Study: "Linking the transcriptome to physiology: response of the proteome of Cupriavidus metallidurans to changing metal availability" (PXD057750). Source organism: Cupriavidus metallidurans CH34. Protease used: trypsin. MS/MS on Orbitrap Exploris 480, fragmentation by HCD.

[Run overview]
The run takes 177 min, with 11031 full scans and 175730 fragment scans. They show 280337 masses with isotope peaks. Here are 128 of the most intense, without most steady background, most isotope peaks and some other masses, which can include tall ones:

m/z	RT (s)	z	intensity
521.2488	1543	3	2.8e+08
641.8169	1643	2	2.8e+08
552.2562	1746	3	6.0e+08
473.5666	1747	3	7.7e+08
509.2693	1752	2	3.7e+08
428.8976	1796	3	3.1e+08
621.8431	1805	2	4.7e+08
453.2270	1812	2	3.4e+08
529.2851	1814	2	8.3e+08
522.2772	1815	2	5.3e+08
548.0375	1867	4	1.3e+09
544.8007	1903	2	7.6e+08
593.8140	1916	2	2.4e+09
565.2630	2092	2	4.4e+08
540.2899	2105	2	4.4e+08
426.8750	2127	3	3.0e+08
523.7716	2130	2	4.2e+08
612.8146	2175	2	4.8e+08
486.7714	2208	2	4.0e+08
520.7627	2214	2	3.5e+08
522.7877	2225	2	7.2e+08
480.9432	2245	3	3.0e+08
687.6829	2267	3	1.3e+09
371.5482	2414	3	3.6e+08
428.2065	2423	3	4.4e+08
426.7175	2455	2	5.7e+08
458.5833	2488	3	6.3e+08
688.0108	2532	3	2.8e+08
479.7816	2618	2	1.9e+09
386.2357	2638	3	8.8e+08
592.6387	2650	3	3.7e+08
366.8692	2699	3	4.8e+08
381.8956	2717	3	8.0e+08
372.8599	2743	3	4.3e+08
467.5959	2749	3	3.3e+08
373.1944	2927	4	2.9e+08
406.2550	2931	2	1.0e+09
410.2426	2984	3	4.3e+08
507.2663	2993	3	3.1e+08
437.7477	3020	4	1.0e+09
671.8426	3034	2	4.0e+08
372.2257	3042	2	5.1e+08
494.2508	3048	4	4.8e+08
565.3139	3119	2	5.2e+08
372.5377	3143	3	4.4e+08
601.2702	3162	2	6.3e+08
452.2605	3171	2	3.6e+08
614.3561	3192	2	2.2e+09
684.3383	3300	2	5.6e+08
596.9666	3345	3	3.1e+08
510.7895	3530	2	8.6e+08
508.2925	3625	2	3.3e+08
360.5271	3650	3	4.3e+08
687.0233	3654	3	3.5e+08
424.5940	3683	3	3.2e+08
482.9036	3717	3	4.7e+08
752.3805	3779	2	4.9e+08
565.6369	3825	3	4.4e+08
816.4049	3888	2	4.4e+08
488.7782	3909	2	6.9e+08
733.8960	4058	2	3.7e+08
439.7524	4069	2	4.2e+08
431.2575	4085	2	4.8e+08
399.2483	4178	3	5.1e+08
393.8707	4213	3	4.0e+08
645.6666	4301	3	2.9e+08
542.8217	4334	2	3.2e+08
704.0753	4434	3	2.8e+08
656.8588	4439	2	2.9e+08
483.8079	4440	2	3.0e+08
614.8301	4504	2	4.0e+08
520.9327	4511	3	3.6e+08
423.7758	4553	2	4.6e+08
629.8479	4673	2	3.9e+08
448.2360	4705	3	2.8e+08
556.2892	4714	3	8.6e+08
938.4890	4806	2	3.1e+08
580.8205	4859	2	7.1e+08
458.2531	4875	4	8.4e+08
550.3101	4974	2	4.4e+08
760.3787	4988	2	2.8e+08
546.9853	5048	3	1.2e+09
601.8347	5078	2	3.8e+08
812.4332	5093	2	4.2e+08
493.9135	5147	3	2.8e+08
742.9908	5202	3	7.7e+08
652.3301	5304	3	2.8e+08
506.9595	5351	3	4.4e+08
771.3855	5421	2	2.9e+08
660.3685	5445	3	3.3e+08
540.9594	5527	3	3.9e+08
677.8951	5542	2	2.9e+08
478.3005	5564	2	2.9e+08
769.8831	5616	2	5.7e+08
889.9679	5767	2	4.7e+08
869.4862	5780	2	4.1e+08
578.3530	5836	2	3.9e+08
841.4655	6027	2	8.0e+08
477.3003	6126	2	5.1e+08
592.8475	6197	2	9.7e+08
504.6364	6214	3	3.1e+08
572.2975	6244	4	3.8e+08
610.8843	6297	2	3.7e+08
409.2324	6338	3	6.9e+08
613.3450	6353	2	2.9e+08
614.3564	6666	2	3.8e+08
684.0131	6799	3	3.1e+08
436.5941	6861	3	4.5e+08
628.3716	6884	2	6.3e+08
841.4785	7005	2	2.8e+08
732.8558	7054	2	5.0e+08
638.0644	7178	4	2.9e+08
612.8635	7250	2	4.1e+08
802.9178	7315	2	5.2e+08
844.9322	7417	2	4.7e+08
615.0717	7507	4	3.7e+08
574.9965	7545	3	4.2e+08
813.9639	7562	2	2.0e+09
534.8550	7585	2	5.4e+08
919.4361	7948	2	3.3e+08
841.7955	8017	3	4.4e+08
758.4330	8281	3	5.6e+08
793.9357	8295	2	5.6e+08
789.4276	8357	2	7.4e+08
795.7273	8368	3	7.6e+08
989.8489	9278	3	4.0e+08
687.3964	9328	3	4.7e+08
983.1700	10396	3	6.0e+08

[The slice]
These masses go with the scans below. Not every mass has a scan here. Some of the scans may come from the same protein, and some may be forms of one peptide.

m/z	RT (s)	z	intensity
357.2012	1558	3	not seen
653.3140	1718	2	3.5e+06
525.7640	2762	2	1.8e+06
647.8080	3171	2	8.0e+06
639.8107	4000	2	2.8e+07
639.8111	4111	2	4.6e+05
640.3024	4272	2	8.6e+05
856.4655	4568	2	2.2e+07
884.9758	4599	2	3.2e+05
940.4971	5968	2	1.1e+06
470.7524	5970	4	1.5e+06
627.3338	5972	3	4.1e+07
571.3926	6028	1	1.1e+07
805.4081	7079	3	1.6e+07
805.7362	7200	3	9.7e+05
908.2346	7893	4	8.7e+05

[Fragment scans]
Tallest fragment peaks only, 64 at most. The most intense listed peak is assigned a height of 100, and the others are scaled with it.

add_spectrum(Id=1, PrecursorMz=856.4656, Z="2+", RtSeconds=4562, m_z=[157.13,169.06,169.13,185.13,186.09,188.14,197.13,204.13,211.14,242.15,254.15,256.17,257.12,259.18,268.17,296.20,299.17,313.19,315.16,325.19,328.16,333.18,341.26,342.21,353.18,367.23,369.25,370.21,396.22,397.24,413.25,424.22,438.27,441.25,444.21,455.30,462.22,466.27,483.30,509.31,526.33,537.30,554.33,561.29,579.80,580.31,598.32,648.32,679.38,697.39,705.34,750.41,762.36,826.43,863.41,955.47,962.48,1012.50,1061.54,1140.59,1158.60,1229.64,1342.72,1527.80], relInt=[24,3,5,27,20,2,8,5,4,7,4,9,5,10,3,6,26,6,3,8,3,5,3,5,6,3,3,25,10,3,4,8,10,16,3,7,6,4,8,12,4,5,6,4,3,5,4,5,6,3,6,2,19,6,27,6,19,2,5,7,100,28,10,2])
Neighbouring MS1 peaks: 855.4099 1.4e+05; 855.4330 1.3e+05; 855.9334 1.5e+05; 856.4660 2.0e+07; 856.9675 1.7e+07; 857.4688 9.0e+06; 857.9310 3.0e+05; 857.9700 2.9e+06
Peak labels:
204.13	y2 +GK
333.18	y3 +E
462.22	y4 +E
561.29	y5 +V
648.32	y6 +S
705.34	y7 +G
762.36	y8 +G
863.41	y9 +T
962.48	y10 +V
1061.54	y11 +V
1158.60	y12 +P
579.80	y12^2
1229.64	y13 +A
1342.72	y14 +L
1527.80	y16 +GQ
185.13	b2 +AI
242.15	b3 +G
370.21	b4 +Q
483.30	b5 +L
554.33	b6 +A
315.16	y3-H2O
444.21	y4-H2O
1140.59	y12-H2O
353.18	b4-NH3
466.27	b5-NH3
537.30	b6-NH3
157.13	a2
342.21	a4
455.30	a5
526.33	a6
169.13	int(PV-CO)
186.09	int(GQ)
197.13	int(PV)
268.17	int(APV)
296.20	int(PVV)
299.17	int(IGQ)
313.19	int(QLA)
367.23	int(APVV)
397.24	int(PVVT)
Peptide call: AIGQLAPVVTGGSVEEGK
Reliability: 99%
Protein: Response regulaotr, CheY family belongs to the phcBSRQ operon that regulates phcA (phcQ, Q1LJ54)

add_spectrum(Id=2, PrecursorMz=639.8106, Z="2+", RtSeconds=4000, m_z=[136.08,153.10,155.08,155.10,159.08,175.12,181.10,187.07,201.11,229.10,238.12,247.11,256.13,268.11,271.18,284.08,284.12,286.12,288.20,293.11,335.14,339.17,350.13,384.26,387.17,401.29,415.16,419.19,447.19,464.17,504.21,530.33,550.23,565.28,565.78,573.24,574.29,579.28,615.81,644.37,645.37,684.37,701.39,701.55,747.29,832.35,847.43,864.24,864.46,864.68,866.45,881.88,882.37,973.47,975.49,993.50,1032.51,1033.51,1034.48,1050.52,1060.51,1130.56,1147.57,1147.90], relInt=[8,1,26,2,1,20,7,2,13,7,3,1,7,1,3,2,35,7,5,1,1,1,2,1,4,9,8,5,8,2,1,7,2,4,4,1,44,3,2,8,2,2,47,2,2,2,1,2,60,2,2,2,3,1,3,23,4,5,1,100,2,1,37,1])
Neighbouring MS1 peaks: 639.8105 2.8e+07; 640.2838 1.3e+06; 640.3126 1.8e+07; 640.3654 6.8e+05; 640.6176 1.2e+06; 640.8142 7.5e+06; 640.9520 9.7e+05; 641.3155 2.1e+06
Peak labels:
175.12	y1 +R
288.20	y2 +L
401.29	y3 +L
530.33	y4 +E
644.37	y5 +N
701.39	y6 +G
864.46	y7 +Y
993.50	y8 +E
1050.52	y9 +G
1147.57	y10 +P
574.29	y10^2
229.10	b2 +MP
286.12	b3 +G
415.16	b4 +E
271.18	y2-NH3
384.26	y3-NH3
684.37	y6-NH3
847.43	y7-NH3
975.49	y8-H2O
1032.51	y9-H2O
565.28	y10-H2O^2
565.78	y10-NH3^2
268.11	b3-H2O
201.11	a2
387.17	a4
155.08	int(PG)
159.08	int(GE-CO)
187.07	int(GE)
284.12	int(PGE)
293.11	int(EY)
335.14	int(YGN)
350.13	int(GEY)
447.19	int(PGEY)
464.17	int(EYGN)
504.21	int(PGEYG)
136.08	imm. Y
Peptide call: MPGEYGNELLR
Reliability: 99%
Protein: Response regulaotr, CheY family belongs to the phcBSRQ operon that regulates phcA (phcQ, Q1LJ54)

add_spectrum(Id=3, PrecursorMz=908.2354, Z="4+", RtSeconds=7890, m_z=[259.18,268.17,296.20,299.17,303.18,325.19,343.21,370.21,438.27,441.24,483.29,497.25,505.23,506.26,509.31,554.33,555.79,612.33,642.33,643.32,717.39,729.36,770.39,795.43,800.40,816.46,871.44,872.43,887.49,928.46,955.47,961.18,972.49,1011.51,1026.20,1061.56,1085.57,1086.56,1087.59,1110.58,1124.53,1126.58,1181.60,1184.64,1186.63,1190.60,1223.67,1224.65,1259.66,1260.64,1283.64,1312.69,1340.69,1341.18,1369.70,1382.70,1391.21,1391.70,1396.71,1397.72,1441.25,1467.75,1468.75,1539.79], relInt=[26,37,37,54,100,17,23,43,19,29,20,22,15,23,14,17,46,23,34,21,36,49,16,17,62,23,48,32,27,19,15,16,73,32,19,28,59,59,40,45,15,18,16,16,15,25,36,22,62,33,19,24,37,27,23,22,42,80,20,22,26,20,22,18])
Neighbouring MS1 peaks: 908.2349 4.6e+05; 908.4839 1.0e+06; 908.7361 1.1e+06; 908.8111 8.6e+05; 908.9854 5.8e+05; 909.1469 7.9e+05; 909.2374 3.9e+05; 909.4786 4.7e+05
Peak labels:
303.18	y2 +QR
505.23	y4 +SD
717.39	y6 +LV
816.46	y7 +V
887.49	y8 +A
1087.59	y10 +SL
1259.66	y12 +GD
1396.71	y13 +H
1467.75	y14 +A
1061.56	y20^2
1190.60	y22^2 +EE
1283.64	y24^2 +SV
1340.69	y26^2 +GG
1391.21	y27^2 +T
1026.20	y30^3 +PVV
370.21	b4
483.29	b5 +L
554.33	b6 +A
1184.64	y11-H2O
1181.60	y22-H2O^2
1382.70	y27-NH3^2
268.17	int(APV)
296.20	int(PVV)
299.17	int(IGQ)
1391.70	y27^2 isotope
1397.72	y13 isotope
1468.75	y14 isotope
Peptide call: AIGQLAPVVTGGSVEEGK(cam)ALLDAHGDSLAVLVSDQR
Reliability: 35%
Protein: Response regulaotr, CheY family belongs to the phcBSRQ operon that regulates phcA (phcQ, Q1LJ54), if the peptide is right

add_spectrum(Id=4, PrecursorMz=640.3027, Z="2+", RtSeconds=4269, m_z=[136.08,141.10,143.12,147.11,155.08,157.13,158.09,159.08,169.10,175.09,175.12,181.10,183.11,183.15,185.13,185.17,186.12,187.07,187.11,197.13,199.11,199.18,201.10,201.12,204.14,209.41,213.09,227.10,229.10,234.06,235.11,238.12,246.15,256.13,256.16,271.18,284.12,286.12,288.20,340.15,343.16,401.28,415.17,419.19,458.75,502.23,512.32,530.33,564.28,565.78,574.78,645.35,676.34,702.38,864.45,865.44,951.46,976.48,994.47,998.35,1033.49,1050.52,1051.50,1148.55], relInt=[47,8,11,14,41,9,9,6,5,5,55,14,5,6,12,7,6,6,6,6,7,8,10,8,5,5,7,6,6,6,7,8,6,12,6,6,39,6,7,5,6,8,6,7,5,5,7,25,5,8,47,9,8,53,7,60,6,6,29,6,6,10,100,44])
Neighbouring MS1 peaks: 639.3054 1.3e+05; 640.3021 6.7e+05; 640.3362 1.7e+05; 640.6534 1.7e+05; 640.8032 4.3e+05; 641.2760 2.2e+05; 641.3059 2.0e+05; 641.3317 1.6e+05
Against scan 2, the neutral mass is about 0.98 Da heavier. Recurring here: that scan's b2, b3, b4, y1, y2, y3 and y4. Shifted by that mass: scan 2's y5 to 645.35, y6 to 702.38, y7 to 865.44, y8 to 994.47, y9 to 1051.50.
Peak labels:
175.12	y1 +R
288.20	y2 +L
401.28	y3 +L
530.33	y4 +E
645.35	y5 +N(deam)
702.38	y6 +G
865.44	y7 +Y
994.47	y8 +E
1051.50	y9 +G
1148.55	y10 +P
574.78	y10^2
229.10	b2 +MP
286.12	b3 +G
415.17	b4 +E
158.09	y1-NH3
271.18	y2-NH3
512.32	y4-H2O
976.48	y8-H2O
1033.49	y9-H2O
565.78	y10-H2O^2
201.10	a2
155.08	int(PG)
284.12	int(PGE)
136.08	imm. Y
Peptide call: MPGEYGN(deam)ELLR
Reliability: 99%
Protein: Response regulaotr, CheY family belongs to the phcBSRQ operon that regulates phcA (phcQ, Q1LJ54)

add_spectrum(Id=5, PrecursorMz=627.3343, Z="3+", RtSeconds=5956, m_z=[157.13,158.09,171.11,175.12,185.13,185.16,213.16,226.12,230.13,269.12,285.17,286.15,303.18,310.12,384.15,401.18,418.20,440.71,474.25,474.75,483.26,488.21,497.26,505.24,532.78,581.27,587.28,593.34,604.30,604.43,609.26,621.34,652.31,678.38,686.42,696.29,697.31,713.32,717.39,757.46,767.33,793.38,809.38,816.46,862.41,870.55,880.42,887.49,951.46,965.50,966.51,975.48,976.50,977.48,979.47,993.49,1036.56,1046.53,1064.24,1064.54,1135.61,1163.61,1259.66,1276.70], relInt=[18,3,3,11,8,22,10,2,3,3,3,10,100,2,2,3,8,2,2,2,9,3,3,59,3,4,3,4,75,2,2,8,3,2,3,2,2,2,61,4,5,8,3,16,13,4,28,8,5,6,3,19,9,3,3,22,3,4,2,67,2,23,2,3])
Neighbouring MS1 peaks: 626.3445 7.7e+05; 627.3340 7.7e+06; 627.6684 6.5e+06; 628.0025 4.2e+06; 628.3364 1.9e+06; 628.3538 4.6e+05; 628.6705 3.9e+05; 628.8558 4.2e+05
Peak labels:
175.12	y1 +R
303.18	y2 +Q
418.20	y3 +D
505.24	y4 +S
604.30	y5 +V
717.39	y6 +L
816.46	y7 +V
887.49	y8 +A
1259.66	y12
185.13	b2 +AL
621.34	b6
793.38	b8 +GD
880.42	b9 +S
440.71	b9^2
993.49	b10 +L
497.26	b10^2
1064.54	b11 +A
532.78	b11^2
1163.61	b12 +V
1276.70	b13 +L
158.09	y1-NH3
285.17	y2-H2O
286.15	y2-NH3
401.18	y3-NH3
488.21	y4-NH3
587.28	y5-NH3
862.41	b9-H2O
975.48	b10-H2O
1046.53	b11-H2O
157.13	a2
593.34	a6
1135.61	a12
171.11	int(AV)
185.16	int(VL-CO)
213.16	int(VL)
310.12	int(HGD)
Peptide call: ALLDAHGDSLAVLVSDQR
Reliability: 99%
Protein: Response regulaotr, CheY family belongs to the phcBSRQ operon that regulates phcA (phcQ, Q1LJ54)

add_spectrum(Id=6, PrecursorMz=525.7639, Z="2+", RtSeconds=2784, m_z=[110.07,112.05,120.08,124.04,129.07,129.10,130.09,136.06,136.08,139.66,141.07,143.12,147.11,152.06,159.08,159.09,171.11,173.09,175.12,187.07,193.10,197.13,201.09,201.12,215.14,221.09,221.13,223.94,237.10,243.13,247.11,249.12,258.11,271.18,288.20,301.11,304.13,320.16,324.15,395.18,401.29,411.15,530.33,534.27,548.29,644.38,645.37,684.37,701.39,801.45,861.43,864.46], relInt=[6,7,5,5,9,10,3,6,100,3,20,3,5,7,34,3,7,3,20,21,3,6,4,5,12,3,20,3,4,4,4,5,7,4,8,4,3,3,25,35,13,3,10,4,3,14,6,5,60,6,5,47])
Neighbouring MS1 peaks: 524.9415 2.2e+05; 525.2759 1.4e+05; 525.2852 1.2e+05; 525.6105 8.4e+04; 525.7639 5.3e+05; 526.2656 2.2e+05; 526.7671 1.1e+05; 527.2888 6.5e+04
Relative to scan 2, this peptide measures about 228.09 Da lighter. Shared peaks include that scan's y1, y2, y3, y4, y5, y6 and y7. Shifted by that mass: scan 2's b4 to 187.07 (b2 here).
Peak labels:
175.12	y1 +R
288.20	y2 +L
401.29	y3 +L
530.33	y4 +E
644.38	y5 +N
701.39	y6 +G
864.46	y7 +Y
187.07	b2 +GE
271.18	y2-NH3
684.37	y6-NH3
159.08	a2
193.10	int(YG-CO)
215.14	int(EL-CO)
221.09	int(YG)
243.13	int(EL)
301.11	int(GNE)
136.08	imm. Y
Peptide call: GEYGNELLR
Reliability: 99%
Protein: Response regulaotr, CheY family belongs to the phcBSRQ operon that regulates phcA (phcQ, Q1LJ54)

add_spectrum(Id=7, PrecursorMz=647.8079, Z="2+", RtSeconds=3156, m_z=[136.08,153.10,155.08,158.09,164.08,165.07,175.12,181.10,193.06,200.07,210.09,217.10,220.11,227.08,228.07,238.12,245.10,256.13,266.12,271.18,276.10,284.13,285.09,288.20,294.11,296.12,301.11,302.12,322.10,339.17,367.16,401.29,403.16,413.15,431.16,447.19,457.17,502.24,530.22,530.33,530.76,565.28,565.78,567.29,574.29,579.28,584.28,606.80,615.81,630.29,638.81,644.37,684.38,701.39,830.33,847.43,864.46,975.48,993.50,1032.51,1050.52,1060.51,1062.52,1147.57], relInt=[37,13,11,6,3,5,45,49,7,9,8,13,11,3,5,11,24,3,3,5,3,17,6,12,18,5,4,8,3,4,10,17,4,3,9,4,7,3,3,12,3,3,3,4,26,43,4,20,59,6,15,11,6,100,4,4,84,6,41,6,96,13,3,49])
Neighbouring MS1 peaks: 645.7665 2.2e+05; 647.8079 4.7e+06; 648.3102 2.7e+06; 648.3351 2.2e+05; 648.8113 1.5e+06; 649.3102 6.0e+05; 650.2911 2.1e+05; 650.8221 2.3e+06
Compared with scan 2, the neutral mass is about 15.99 Da heavier. Shared peaks include that scan's y4, y5, y6, y7, y8, y9, y10 and y10^2. Shifted by that mass: scan 2's b2 to 245.10, b3 to 302.12, b4 to 431.16.
Peak labels:
175.12	y1 +R
288.20	y2 +L
401.29	y3 +L
530.33	y4 +E
644.37	y5 +N
701.39	y6 +G
864.46	y7 +Y
993.50	y8 +E
1050.52	y9 +G
1147.57	y10 +P
574.29	y10^2
245.10	b2 +M(ox)P
302.12	b3 +G
431.16	b4 +E
158.09	y1-NH3
271.18	y2-NH3
847.43	y7-NH3
975.48	y8-H2O
1032.51	y9-H2O
565.28	y10-H2O^2
181.10	b2-CH4SO
227.08	b2-H2O
238.12	b3-CH4SO
367.16	b4-CH4SO
413.15	b4-H2O
530.22	b5-CH4SO
830.33	b8-CH4SO
217.10	a2
403.16	a4
615.81	precursor-CH4SO^2
638.81	precursor-H2O^2
155.08	int(PG)
266.12	int(PGE-H2O)
284.13	int(PGE)
301.11	int(GNE)
447.19	int(PGEY)
136.08	imm. Y
565.78	y10-H2O^2 isotope
Peptide call: M(ox)PGEYGNELLR
Reliability: 99%
Protein: Response regulaotr, CheY family belongs to the phcBSRQ operon that regulates phcA (phcQ, Q1LJ54)

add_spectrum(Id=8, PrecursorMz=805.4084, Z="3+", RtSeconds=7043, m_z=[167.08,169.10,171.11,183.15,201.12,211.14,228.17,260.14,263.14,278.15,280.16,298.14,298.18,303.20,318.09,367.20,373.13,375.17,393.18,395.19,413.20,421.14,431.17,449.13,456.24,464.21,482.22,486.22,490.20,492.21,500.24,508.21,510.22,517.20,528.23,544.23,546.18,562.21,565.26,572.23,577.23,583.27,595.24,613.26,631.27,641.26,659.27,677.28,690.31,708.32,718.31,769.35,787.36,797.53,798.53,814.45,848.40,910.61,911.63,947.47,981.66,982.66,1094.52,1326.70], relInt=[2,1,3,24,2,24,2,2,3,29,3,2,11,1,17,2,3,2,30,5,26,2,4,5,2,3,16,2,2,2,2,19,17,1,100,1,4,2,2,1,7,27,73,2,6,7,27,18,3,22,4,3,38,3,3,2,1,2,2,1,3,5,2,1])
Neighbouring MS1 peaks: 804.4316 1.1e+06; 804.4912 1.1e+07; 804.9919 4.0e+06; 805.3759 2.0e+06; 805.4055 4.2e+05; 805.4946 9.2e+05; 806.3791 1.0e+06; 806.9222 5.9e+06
Peak labels:
367.20	y7^2
848.40	y8 +D
947.47	y9 +V
1094.52	b11
228.17	y2-H2O
201.12	y4-NH3^2
Peptide call: SEPNTTQAPPAILFVDDEATAVK
Reliability: 60%
Protein: Response regulaotr, CheY family belongs to the phcBSRQ operon that regulates phcA (phcQ, Q1LJ54), if the peptide is right

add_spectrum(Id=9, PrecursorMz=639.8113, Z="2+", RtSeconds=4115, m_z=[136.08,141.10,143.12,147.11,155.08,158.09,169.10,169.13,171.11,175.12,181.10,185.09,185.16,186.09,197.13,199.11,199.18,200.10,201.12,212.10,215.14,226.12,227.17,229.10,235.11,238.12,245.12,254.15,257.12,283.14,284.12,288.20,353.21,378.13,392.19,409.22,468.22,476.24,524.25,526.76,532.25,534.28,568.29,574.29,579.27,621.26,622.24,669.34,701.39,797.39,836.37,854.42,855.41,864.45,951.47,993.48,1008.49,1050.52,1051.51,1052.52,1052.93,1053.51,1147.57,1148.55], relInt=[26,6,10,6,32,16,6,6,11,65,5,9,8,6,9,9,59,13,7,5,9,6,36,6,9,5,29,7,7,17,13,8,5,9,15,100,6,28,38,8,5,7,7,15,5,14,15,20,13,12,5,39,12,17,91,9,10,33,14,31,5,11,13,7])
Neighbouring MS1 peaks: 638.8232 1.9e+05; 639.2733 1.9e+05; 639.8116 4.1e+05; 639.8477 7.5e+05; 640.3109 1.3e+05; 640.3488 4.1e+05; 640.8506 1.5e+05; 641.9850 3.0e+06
The same precursor as scan 2, but 2 min later. Shared peaks include scan 2's y1, y2, y6, y7, y8, y9, y10 and y10^2.
Peak labels:
175.12	y1 +R
288.20	y2 +L
701.39	y6
864.45	y7 +Y
993.48	y8 +E
1050.52	y9 +G
1147.57	y10 +P
574.29	y10^2
229.10	b2 +MP
158.09	y1-NH3
284.12	int(PGE)
136.08	imm. Y
Peptide call: MPGEYGNELLR
Reliability: 99%
Protein: Response regulaotr, CheY family belongs to the phcBSRQ operon that regulates phcA (phcQ, Q1LJ54)

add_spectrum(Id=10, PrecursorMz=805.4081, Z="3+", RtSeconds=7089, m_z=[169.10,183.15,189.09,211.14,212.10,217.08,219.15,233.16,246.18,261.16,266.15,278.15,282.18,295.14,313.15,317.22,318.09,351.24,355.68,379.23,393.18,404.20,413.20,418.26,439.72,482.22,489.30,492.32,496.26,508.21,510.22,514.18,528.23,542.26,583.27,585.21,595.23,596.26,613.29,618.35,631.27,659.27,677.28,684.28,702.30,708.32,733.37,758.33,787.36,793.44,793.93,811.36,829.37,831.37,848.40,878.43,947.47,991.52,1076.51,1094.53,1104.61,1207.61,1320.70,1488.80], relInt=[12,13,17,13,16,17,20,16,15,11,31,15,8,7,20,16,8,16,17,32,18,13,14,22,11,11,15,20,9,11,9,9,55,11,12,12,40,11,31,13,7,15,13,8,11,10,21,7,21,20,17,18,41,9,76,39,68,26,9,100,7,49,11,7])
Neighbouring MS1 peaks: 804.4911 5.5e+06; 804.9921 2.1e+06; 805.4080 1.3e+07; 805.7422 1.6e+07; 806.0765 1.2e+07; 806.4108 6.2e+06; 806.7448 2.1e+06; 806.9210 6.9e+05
Peak labels:
246.18	y2 +VK
317.22	y3 +A
418.26	y4 +T
489.30	y5 +A
618.35	y6 +E
733.37	y7 +D
848.40	y8 +D
947.47	y9 +V
1488.80	y14
217.08	b2 +SE
758.33	b7
829.37	b8 +A
1207.61	b12
831.37	y8-NH3
811.36	b8-H2O
1076.51	b11-H2O
189.09	a2
169.10	int(AP)
212.10	int(PN)
233.16	int(LF-CO)
261.16	int(LF)
266.15	int(APP)
282.18	int(PAI)
295.14	int(PNT-H2O)
313.15	int(PNT)
379.23	int(PPAI)
492.32	int(PPAIL)
542.26	int(PNTTQ)
613.29	int(PNTTQA)
Peptide call: SEPNTTQAPPAILFVDDEATAVK
Reliability: 99%
Protein: Response regulaotr, CheY family belongs to the phcBSRQ operon that regulates phcA (phcQ, Q1LJ54)

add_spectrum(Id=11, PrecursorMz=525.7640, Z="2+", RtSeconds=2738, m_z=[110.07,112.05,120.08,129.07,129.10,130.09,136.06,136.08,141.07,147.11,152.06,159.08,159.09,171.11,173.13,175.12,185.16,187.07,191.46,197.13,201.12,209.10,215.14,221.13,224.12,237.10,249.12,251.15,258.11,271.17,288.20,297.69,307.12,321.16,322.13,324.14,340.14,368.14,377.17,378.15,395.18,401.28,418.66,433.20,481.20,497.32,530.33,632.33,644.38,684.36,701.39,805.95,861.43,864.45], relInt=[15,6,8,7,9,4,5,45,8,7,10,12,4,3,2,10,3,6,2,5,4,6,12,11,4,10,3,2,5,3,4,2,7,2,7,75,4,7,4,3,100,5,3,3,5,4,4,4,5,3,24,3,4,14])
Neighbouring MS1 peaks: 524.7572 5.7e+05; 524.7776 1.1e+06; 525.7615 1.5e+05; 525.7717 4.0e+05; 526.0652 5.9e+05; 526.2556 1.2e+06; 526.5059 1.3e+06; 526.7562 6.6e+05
Same precursor as scan 6. Recurring here: that scan's b2, y1, y2, y3, y4, y5, y6 and y7.
Peak labels:
175.12	y1 +R
288.20	y2 +L
401.28	y3 +L
530.33	y4 +E
644.38	y5 +N
701.39	y6 +G
864.45	y7 +Y
187.07	b2 +GE
271.17	y2-NH3
684.36	y6-NH3
159.08	a2
322.13	a3
136.08	imm. Y
Peptide call: GEYGNELLR
Reliability: 99%
Protein: Response regulaotr, CheY family belongs to the phcBSRQ operon that regulates phcA (phcQ, Q1LJ54)

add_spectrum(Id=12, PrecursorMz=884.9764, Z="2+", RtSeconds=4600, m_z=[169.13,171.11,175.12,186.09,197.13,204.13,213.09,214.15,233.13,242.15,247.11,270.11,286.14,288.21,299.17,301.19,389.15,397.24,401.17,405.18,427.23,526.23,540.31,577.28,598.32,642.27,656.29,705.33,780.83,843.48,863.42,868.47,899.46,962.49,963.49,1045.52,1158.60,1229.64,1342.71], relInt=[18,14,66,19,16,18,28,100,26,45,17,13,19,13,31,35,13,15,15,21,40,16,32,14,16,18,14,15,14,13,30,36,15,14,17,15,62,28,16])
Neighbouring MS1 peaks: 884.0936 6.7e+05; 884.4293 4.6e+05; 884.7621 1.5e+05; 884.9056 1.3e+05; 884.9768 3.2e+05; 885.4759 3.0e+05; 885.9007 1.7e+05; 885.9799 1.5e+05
Compared with scan 1, the neutral mass is about 57.02 Da heavier. Shared peaks include that scan's y2, y7, y9, y10, y12, y13 and y14. Moved by the same mass: scan 1's b2 to 242.15, b3 to 299.17, b4 to 427.23, b5 to 540.31.
Peak labels:
204.13	y2 +GK
705.33	y7
863.42	y9 +TG
962.49	y10 +V
1158.60	y12 +PV
1229.64	y13 +A
1342.71	y14 +L
242.15	b2 +(cam)-AI
299.17	b3 +G
427.23	b4 +Q
540.31	b5 +L
214.15	a2
169.13	int(PV-CO)
171.11	int(IG)
197.13	int(PV)
397.24	int(PVVT)
963.49	y10 isotope
Peptide call: (cam)-AIGQLAPVVTGGSVEEGK
Reliability: 70%
Protein: Response regulaotr, CheY family belongs to the phcBSRQ operon that regulates phcA (phcQ, Q1LJ54), if the peptide is right

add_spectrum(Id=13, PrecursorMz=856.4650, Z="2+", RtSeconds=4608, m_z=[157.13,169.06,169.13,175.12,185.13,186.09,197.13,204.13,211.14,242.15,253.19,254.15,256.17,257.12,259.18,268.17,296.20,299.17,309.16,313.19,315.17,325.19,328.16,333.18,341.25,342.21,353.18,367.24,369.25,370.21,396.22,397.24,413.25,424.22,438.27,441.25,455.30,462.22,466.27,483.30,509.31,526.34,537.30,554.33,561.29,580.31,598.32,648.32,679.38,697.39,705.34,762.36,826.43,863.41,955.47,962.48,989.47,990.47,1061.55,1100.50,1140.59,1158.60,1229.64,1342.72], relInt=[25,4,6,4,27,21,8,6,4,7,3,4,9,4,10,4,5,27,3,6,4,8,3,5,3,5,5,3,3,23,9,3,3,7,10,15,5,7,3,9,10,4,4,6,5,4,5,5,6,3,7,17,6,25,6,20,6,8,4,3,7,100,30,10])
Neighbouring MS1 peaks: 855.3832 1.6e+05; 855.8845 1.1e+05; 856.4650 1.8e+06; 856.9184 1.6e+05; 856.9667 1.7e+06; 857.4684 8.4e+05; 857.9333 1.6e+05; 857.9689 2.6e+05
The same precursor as scan 1. Shared peaks include scan 1's y7, y8, y9, y10, y11, y12, y13 and y14.
Peak labels:
204.13	y2 +GK
333.18	y3 +E
462.22	y4 +E
561.29	y5 +V
648.32	y6 +S
705.34	y7 +G
762.36	y8 +G
863.41	y9 +T
962.48	y10 +V
1061.55	y11 +V
1158.60	y12 +P
1229.64	y13 +A
1342.72	y14 +L
185.13	b2 +AI
242.15	b3 +G
370.21	b4 +Q
483.30	b5 +L
554.33	b6 +A
315.17	y3-H2O
1140.59	y12-H2O
353.18	b4-NH3
466.27	b5-NH3
537.30	b6-NH3
157.13	a2
342.21	a4
455.30	a5
526.34	a6
169.13	int(PV-CO)
186.09	int(GQ)
197.13	int(PV)
268.17	int(APV)
296.20	int(PVV)
299.17	int(IGQ)
313.19	int(QLA)
367.24	int(APVV)
397.24	int(PVVT)
Peptide call: AIGQLAPVVTGGSVEEGK
Reliability: 99%
Protein: Response regulaotr, CheY family belongs to the phcBSRQ operon that regulates phcA (phcQ, Q1LJ54)

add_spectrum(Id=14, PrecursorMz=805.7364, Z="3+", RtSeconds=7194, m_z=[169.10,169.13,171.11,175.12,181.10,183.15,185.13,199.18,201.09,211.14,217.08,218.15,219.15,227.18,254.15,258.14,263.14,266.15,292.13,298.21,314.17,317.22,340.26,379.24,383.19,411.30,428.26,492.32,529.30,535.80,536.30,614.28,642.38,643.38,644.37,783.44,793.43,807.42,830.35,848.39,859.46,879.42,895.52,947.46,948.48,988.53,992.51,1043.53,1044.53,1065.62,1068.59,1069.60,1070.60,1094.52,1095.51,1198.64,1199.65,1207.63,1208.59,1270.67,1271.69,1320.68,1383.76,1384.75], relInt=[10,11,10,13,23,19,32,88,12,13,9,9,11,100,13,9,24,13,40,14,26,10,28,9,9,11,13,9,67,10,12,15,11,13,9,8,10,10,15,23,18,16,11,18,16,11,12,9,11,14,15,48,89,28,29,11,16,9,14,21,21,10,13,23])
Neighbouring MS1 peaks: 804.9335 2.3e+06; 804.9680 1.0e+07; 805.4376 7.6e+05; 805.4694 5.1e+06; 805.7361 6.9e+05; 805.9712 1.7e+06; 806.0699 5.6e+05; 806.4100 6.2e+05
Against scan 10, this peptide measures about 0.98 Da heavier. Recurring here: that scan's b2, y3, y8 and y9. Shifted by that mass: scan 10's b8 to 830.35, b12 to 1208.59.
Peak labels:
317.22	y3 +AVK
848.39	y8
947.46	y9 +V
1094.52	y10 +F
1207.63	y11 +L
793.43	y15^2
217.08	b2 +SE
830.35	b8
1095.51	b11 +PPA
1208.59	b12 +I
Peptide call: SEPN(deam)TTQAPPAILFVDDEATAVK
Reliability: 65%
Alternative assignments: SEPNTTQ(deam)APPAILFVDDEATAVK, 20%
Protein: Response regulaotr, CheY family belongs to the phcBSRQ operon that regulates phcA (phcQ, Q1LJ54)

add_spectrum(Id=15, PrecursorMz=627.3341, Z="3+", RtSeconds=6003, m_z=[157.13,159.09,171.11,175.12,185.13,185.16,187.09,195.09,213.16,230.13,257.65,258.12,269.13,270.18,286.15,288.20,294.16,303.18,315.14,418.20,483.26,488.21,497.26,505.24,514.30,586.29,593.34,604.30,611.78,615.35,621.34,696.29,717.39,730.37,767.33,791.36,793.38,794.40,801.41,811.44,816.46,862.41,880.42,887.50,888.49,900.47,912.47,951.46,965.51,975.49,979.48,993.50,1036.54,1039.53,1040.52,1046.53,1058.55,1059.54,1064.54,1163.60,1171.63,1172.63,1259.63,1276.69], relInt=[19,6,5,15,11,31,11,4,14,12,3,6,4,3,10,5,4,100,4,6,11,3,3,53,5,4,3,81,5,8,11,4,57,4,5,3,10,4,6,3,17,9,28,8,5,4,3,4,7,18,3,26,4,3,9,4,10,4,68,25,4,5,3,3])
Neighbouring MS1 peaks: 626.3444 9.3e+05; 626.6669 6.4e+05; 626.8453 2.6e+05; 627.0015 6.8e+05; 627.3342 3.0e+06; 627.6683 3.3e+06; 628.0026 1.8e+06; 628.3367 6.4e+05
The same precursor as scan 5. Recurring here: that scan's b13, y1, y2, y3, y4, y5, y6 and y7.
Peak labels:
175.12	y1 +R
303.18	y2 +Q
418.20	y3 +D
505.24	y4 +S
604.30	y5 +V
717.39	y6 +L
816.46	y7 +V
185.13	b2 +AL
621.34	b6
793.38	b8 +GD
880.42	b9 +S
993.50	b10 +L
1064.54	b11 +A
1163.60	b12 +V
1276.69	b13 +L
286.15	y2-NH3
488.21	y4-NH3
586.29	y5-H2O
862.41	b9-H2O
975.49	b10-H2O
1046.53	b11-H2O
157.13	a2
593.34	a6
1036.54	a11
171.11	int(AV)
185.16	int(VL-CO)
195.09	int(HG)
213.16	int(VL)
Peptide call: ALLDAHGDSLAVLVSDQR
Reliability: 99%
Protein: Response regulaotr, CheY family belongs to the phcBSRQ operon that regulates phcA (phcQ, Q1LJ54)

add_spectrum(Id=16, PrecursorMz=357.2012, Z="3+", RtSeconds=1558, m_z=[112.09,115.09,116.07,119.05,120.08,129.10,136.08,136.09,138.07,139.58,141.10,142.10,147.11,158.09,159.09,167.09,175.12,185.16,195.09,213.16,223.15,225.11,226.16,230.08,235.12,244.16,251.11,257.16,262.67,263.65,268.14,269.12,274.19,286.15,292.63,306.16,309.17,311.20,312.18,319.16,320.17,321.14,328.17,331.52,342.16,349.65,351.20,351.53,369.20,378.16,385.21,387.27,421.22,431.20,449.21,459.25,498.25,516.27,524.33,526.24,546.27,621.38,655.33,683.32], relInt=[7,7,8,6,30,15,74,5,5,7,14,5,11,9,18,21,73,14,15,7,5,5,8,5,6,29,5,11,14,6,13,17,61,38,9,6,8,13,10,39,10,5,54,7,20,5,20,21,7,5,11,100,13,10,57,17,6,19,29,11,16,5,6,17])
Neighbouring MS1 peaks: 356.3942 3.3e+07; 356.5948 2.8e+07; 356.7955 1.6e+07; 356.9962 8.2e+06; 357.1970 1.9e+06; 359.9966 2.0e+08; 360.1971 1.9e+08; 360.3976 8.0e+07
Peak labels:
175.12	y1 +R
274.19	y2 +V
387.27	y3 +I
524.33	y4 +H
262.67	y4^2
621.38	y5 +P
311.20	y5^2
286.15	b2 +ER
449.21	b3 +Y
225.11	b3^2
546.27	b4 +P
683.32	b5 +H
342.16	b5^2
158.09	y1-NH3
257.16	y2-NH3
268.14	b2-H2O
269.12	b2-NH3
431.20	b3-H2O
421.22	a3
655.33	a5
351.20	precursor-H2O^3
351.53	precursor-NH3^3
185.16	int(IV-CO)
213.16	int(IV)
235.12	int(PH)
320.17	int(RY)
112.09	imm. R-NH3
136.08	imm. Y
Peptide call: ERYPHIVR
Reliability: 99%
Protein: Response regulaotr, CheY family belongs to the phcBSRQ operon that regulates phcA (phcQ, Q1LJ54)

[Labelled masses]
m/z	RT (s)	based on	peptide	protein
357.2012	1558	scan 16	ERYPHIVR	phcQ
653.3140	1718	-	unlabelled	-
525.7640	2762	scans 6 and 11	GEYGNELLR	phcQ
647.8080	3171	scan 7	M(ox)PGEYGNELLR	phcQ
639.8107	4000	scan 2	MPGEYGNELLR	phcQ
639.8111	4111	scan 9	MPGEYGNELLR	phcQ
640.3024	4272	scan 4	MPGEYGN(deam)ELLR	phcQ
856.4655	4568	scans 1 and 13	AIGQLAPVVTGGSVEEGK	phcQ
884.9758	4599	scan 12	(cam)-AIGQLAPVVTGGSVEEGK (uncertain)	phcQ, if the peptide is right
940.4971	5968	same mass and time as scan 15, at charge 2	ALLDAHGDSLAVLVSDQR	phcQ
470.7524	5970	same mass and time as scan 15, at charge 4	ALLDAHGDSLAVLVSDQR	phcQ
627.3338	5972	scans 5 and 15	ALLDAHGDSLAVLVSDQR	phcQ
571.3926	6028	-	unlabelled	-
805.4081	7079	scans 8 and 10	SEPNTTQAPPAILFVDDEATAVK	phcQ
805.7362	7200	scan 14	SEPN(deam)TTQAPPAILFVDDEATAVK (site uncertain)	phcQ
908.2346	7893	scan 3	AIGQLAPVVTGGSVEEGK(cam)ALLDAHGDSLAVLVSDQR (only a guess)	phcQ, if the peptide is right

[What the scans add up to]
- Scans 1, 2, 4, 5, 6, 7, 9, 10, 11, 13, 14, 15 and 16: 6 peptides of Response regulaotr, CheY family belongs to the phcBSRQ operon that regulates phcA (phcQ, Q1LJ54). These scans cover residues 2-24, 29-75 and 79-86 of its 332 residues. Scans 3, 8 and 12 may belong here too.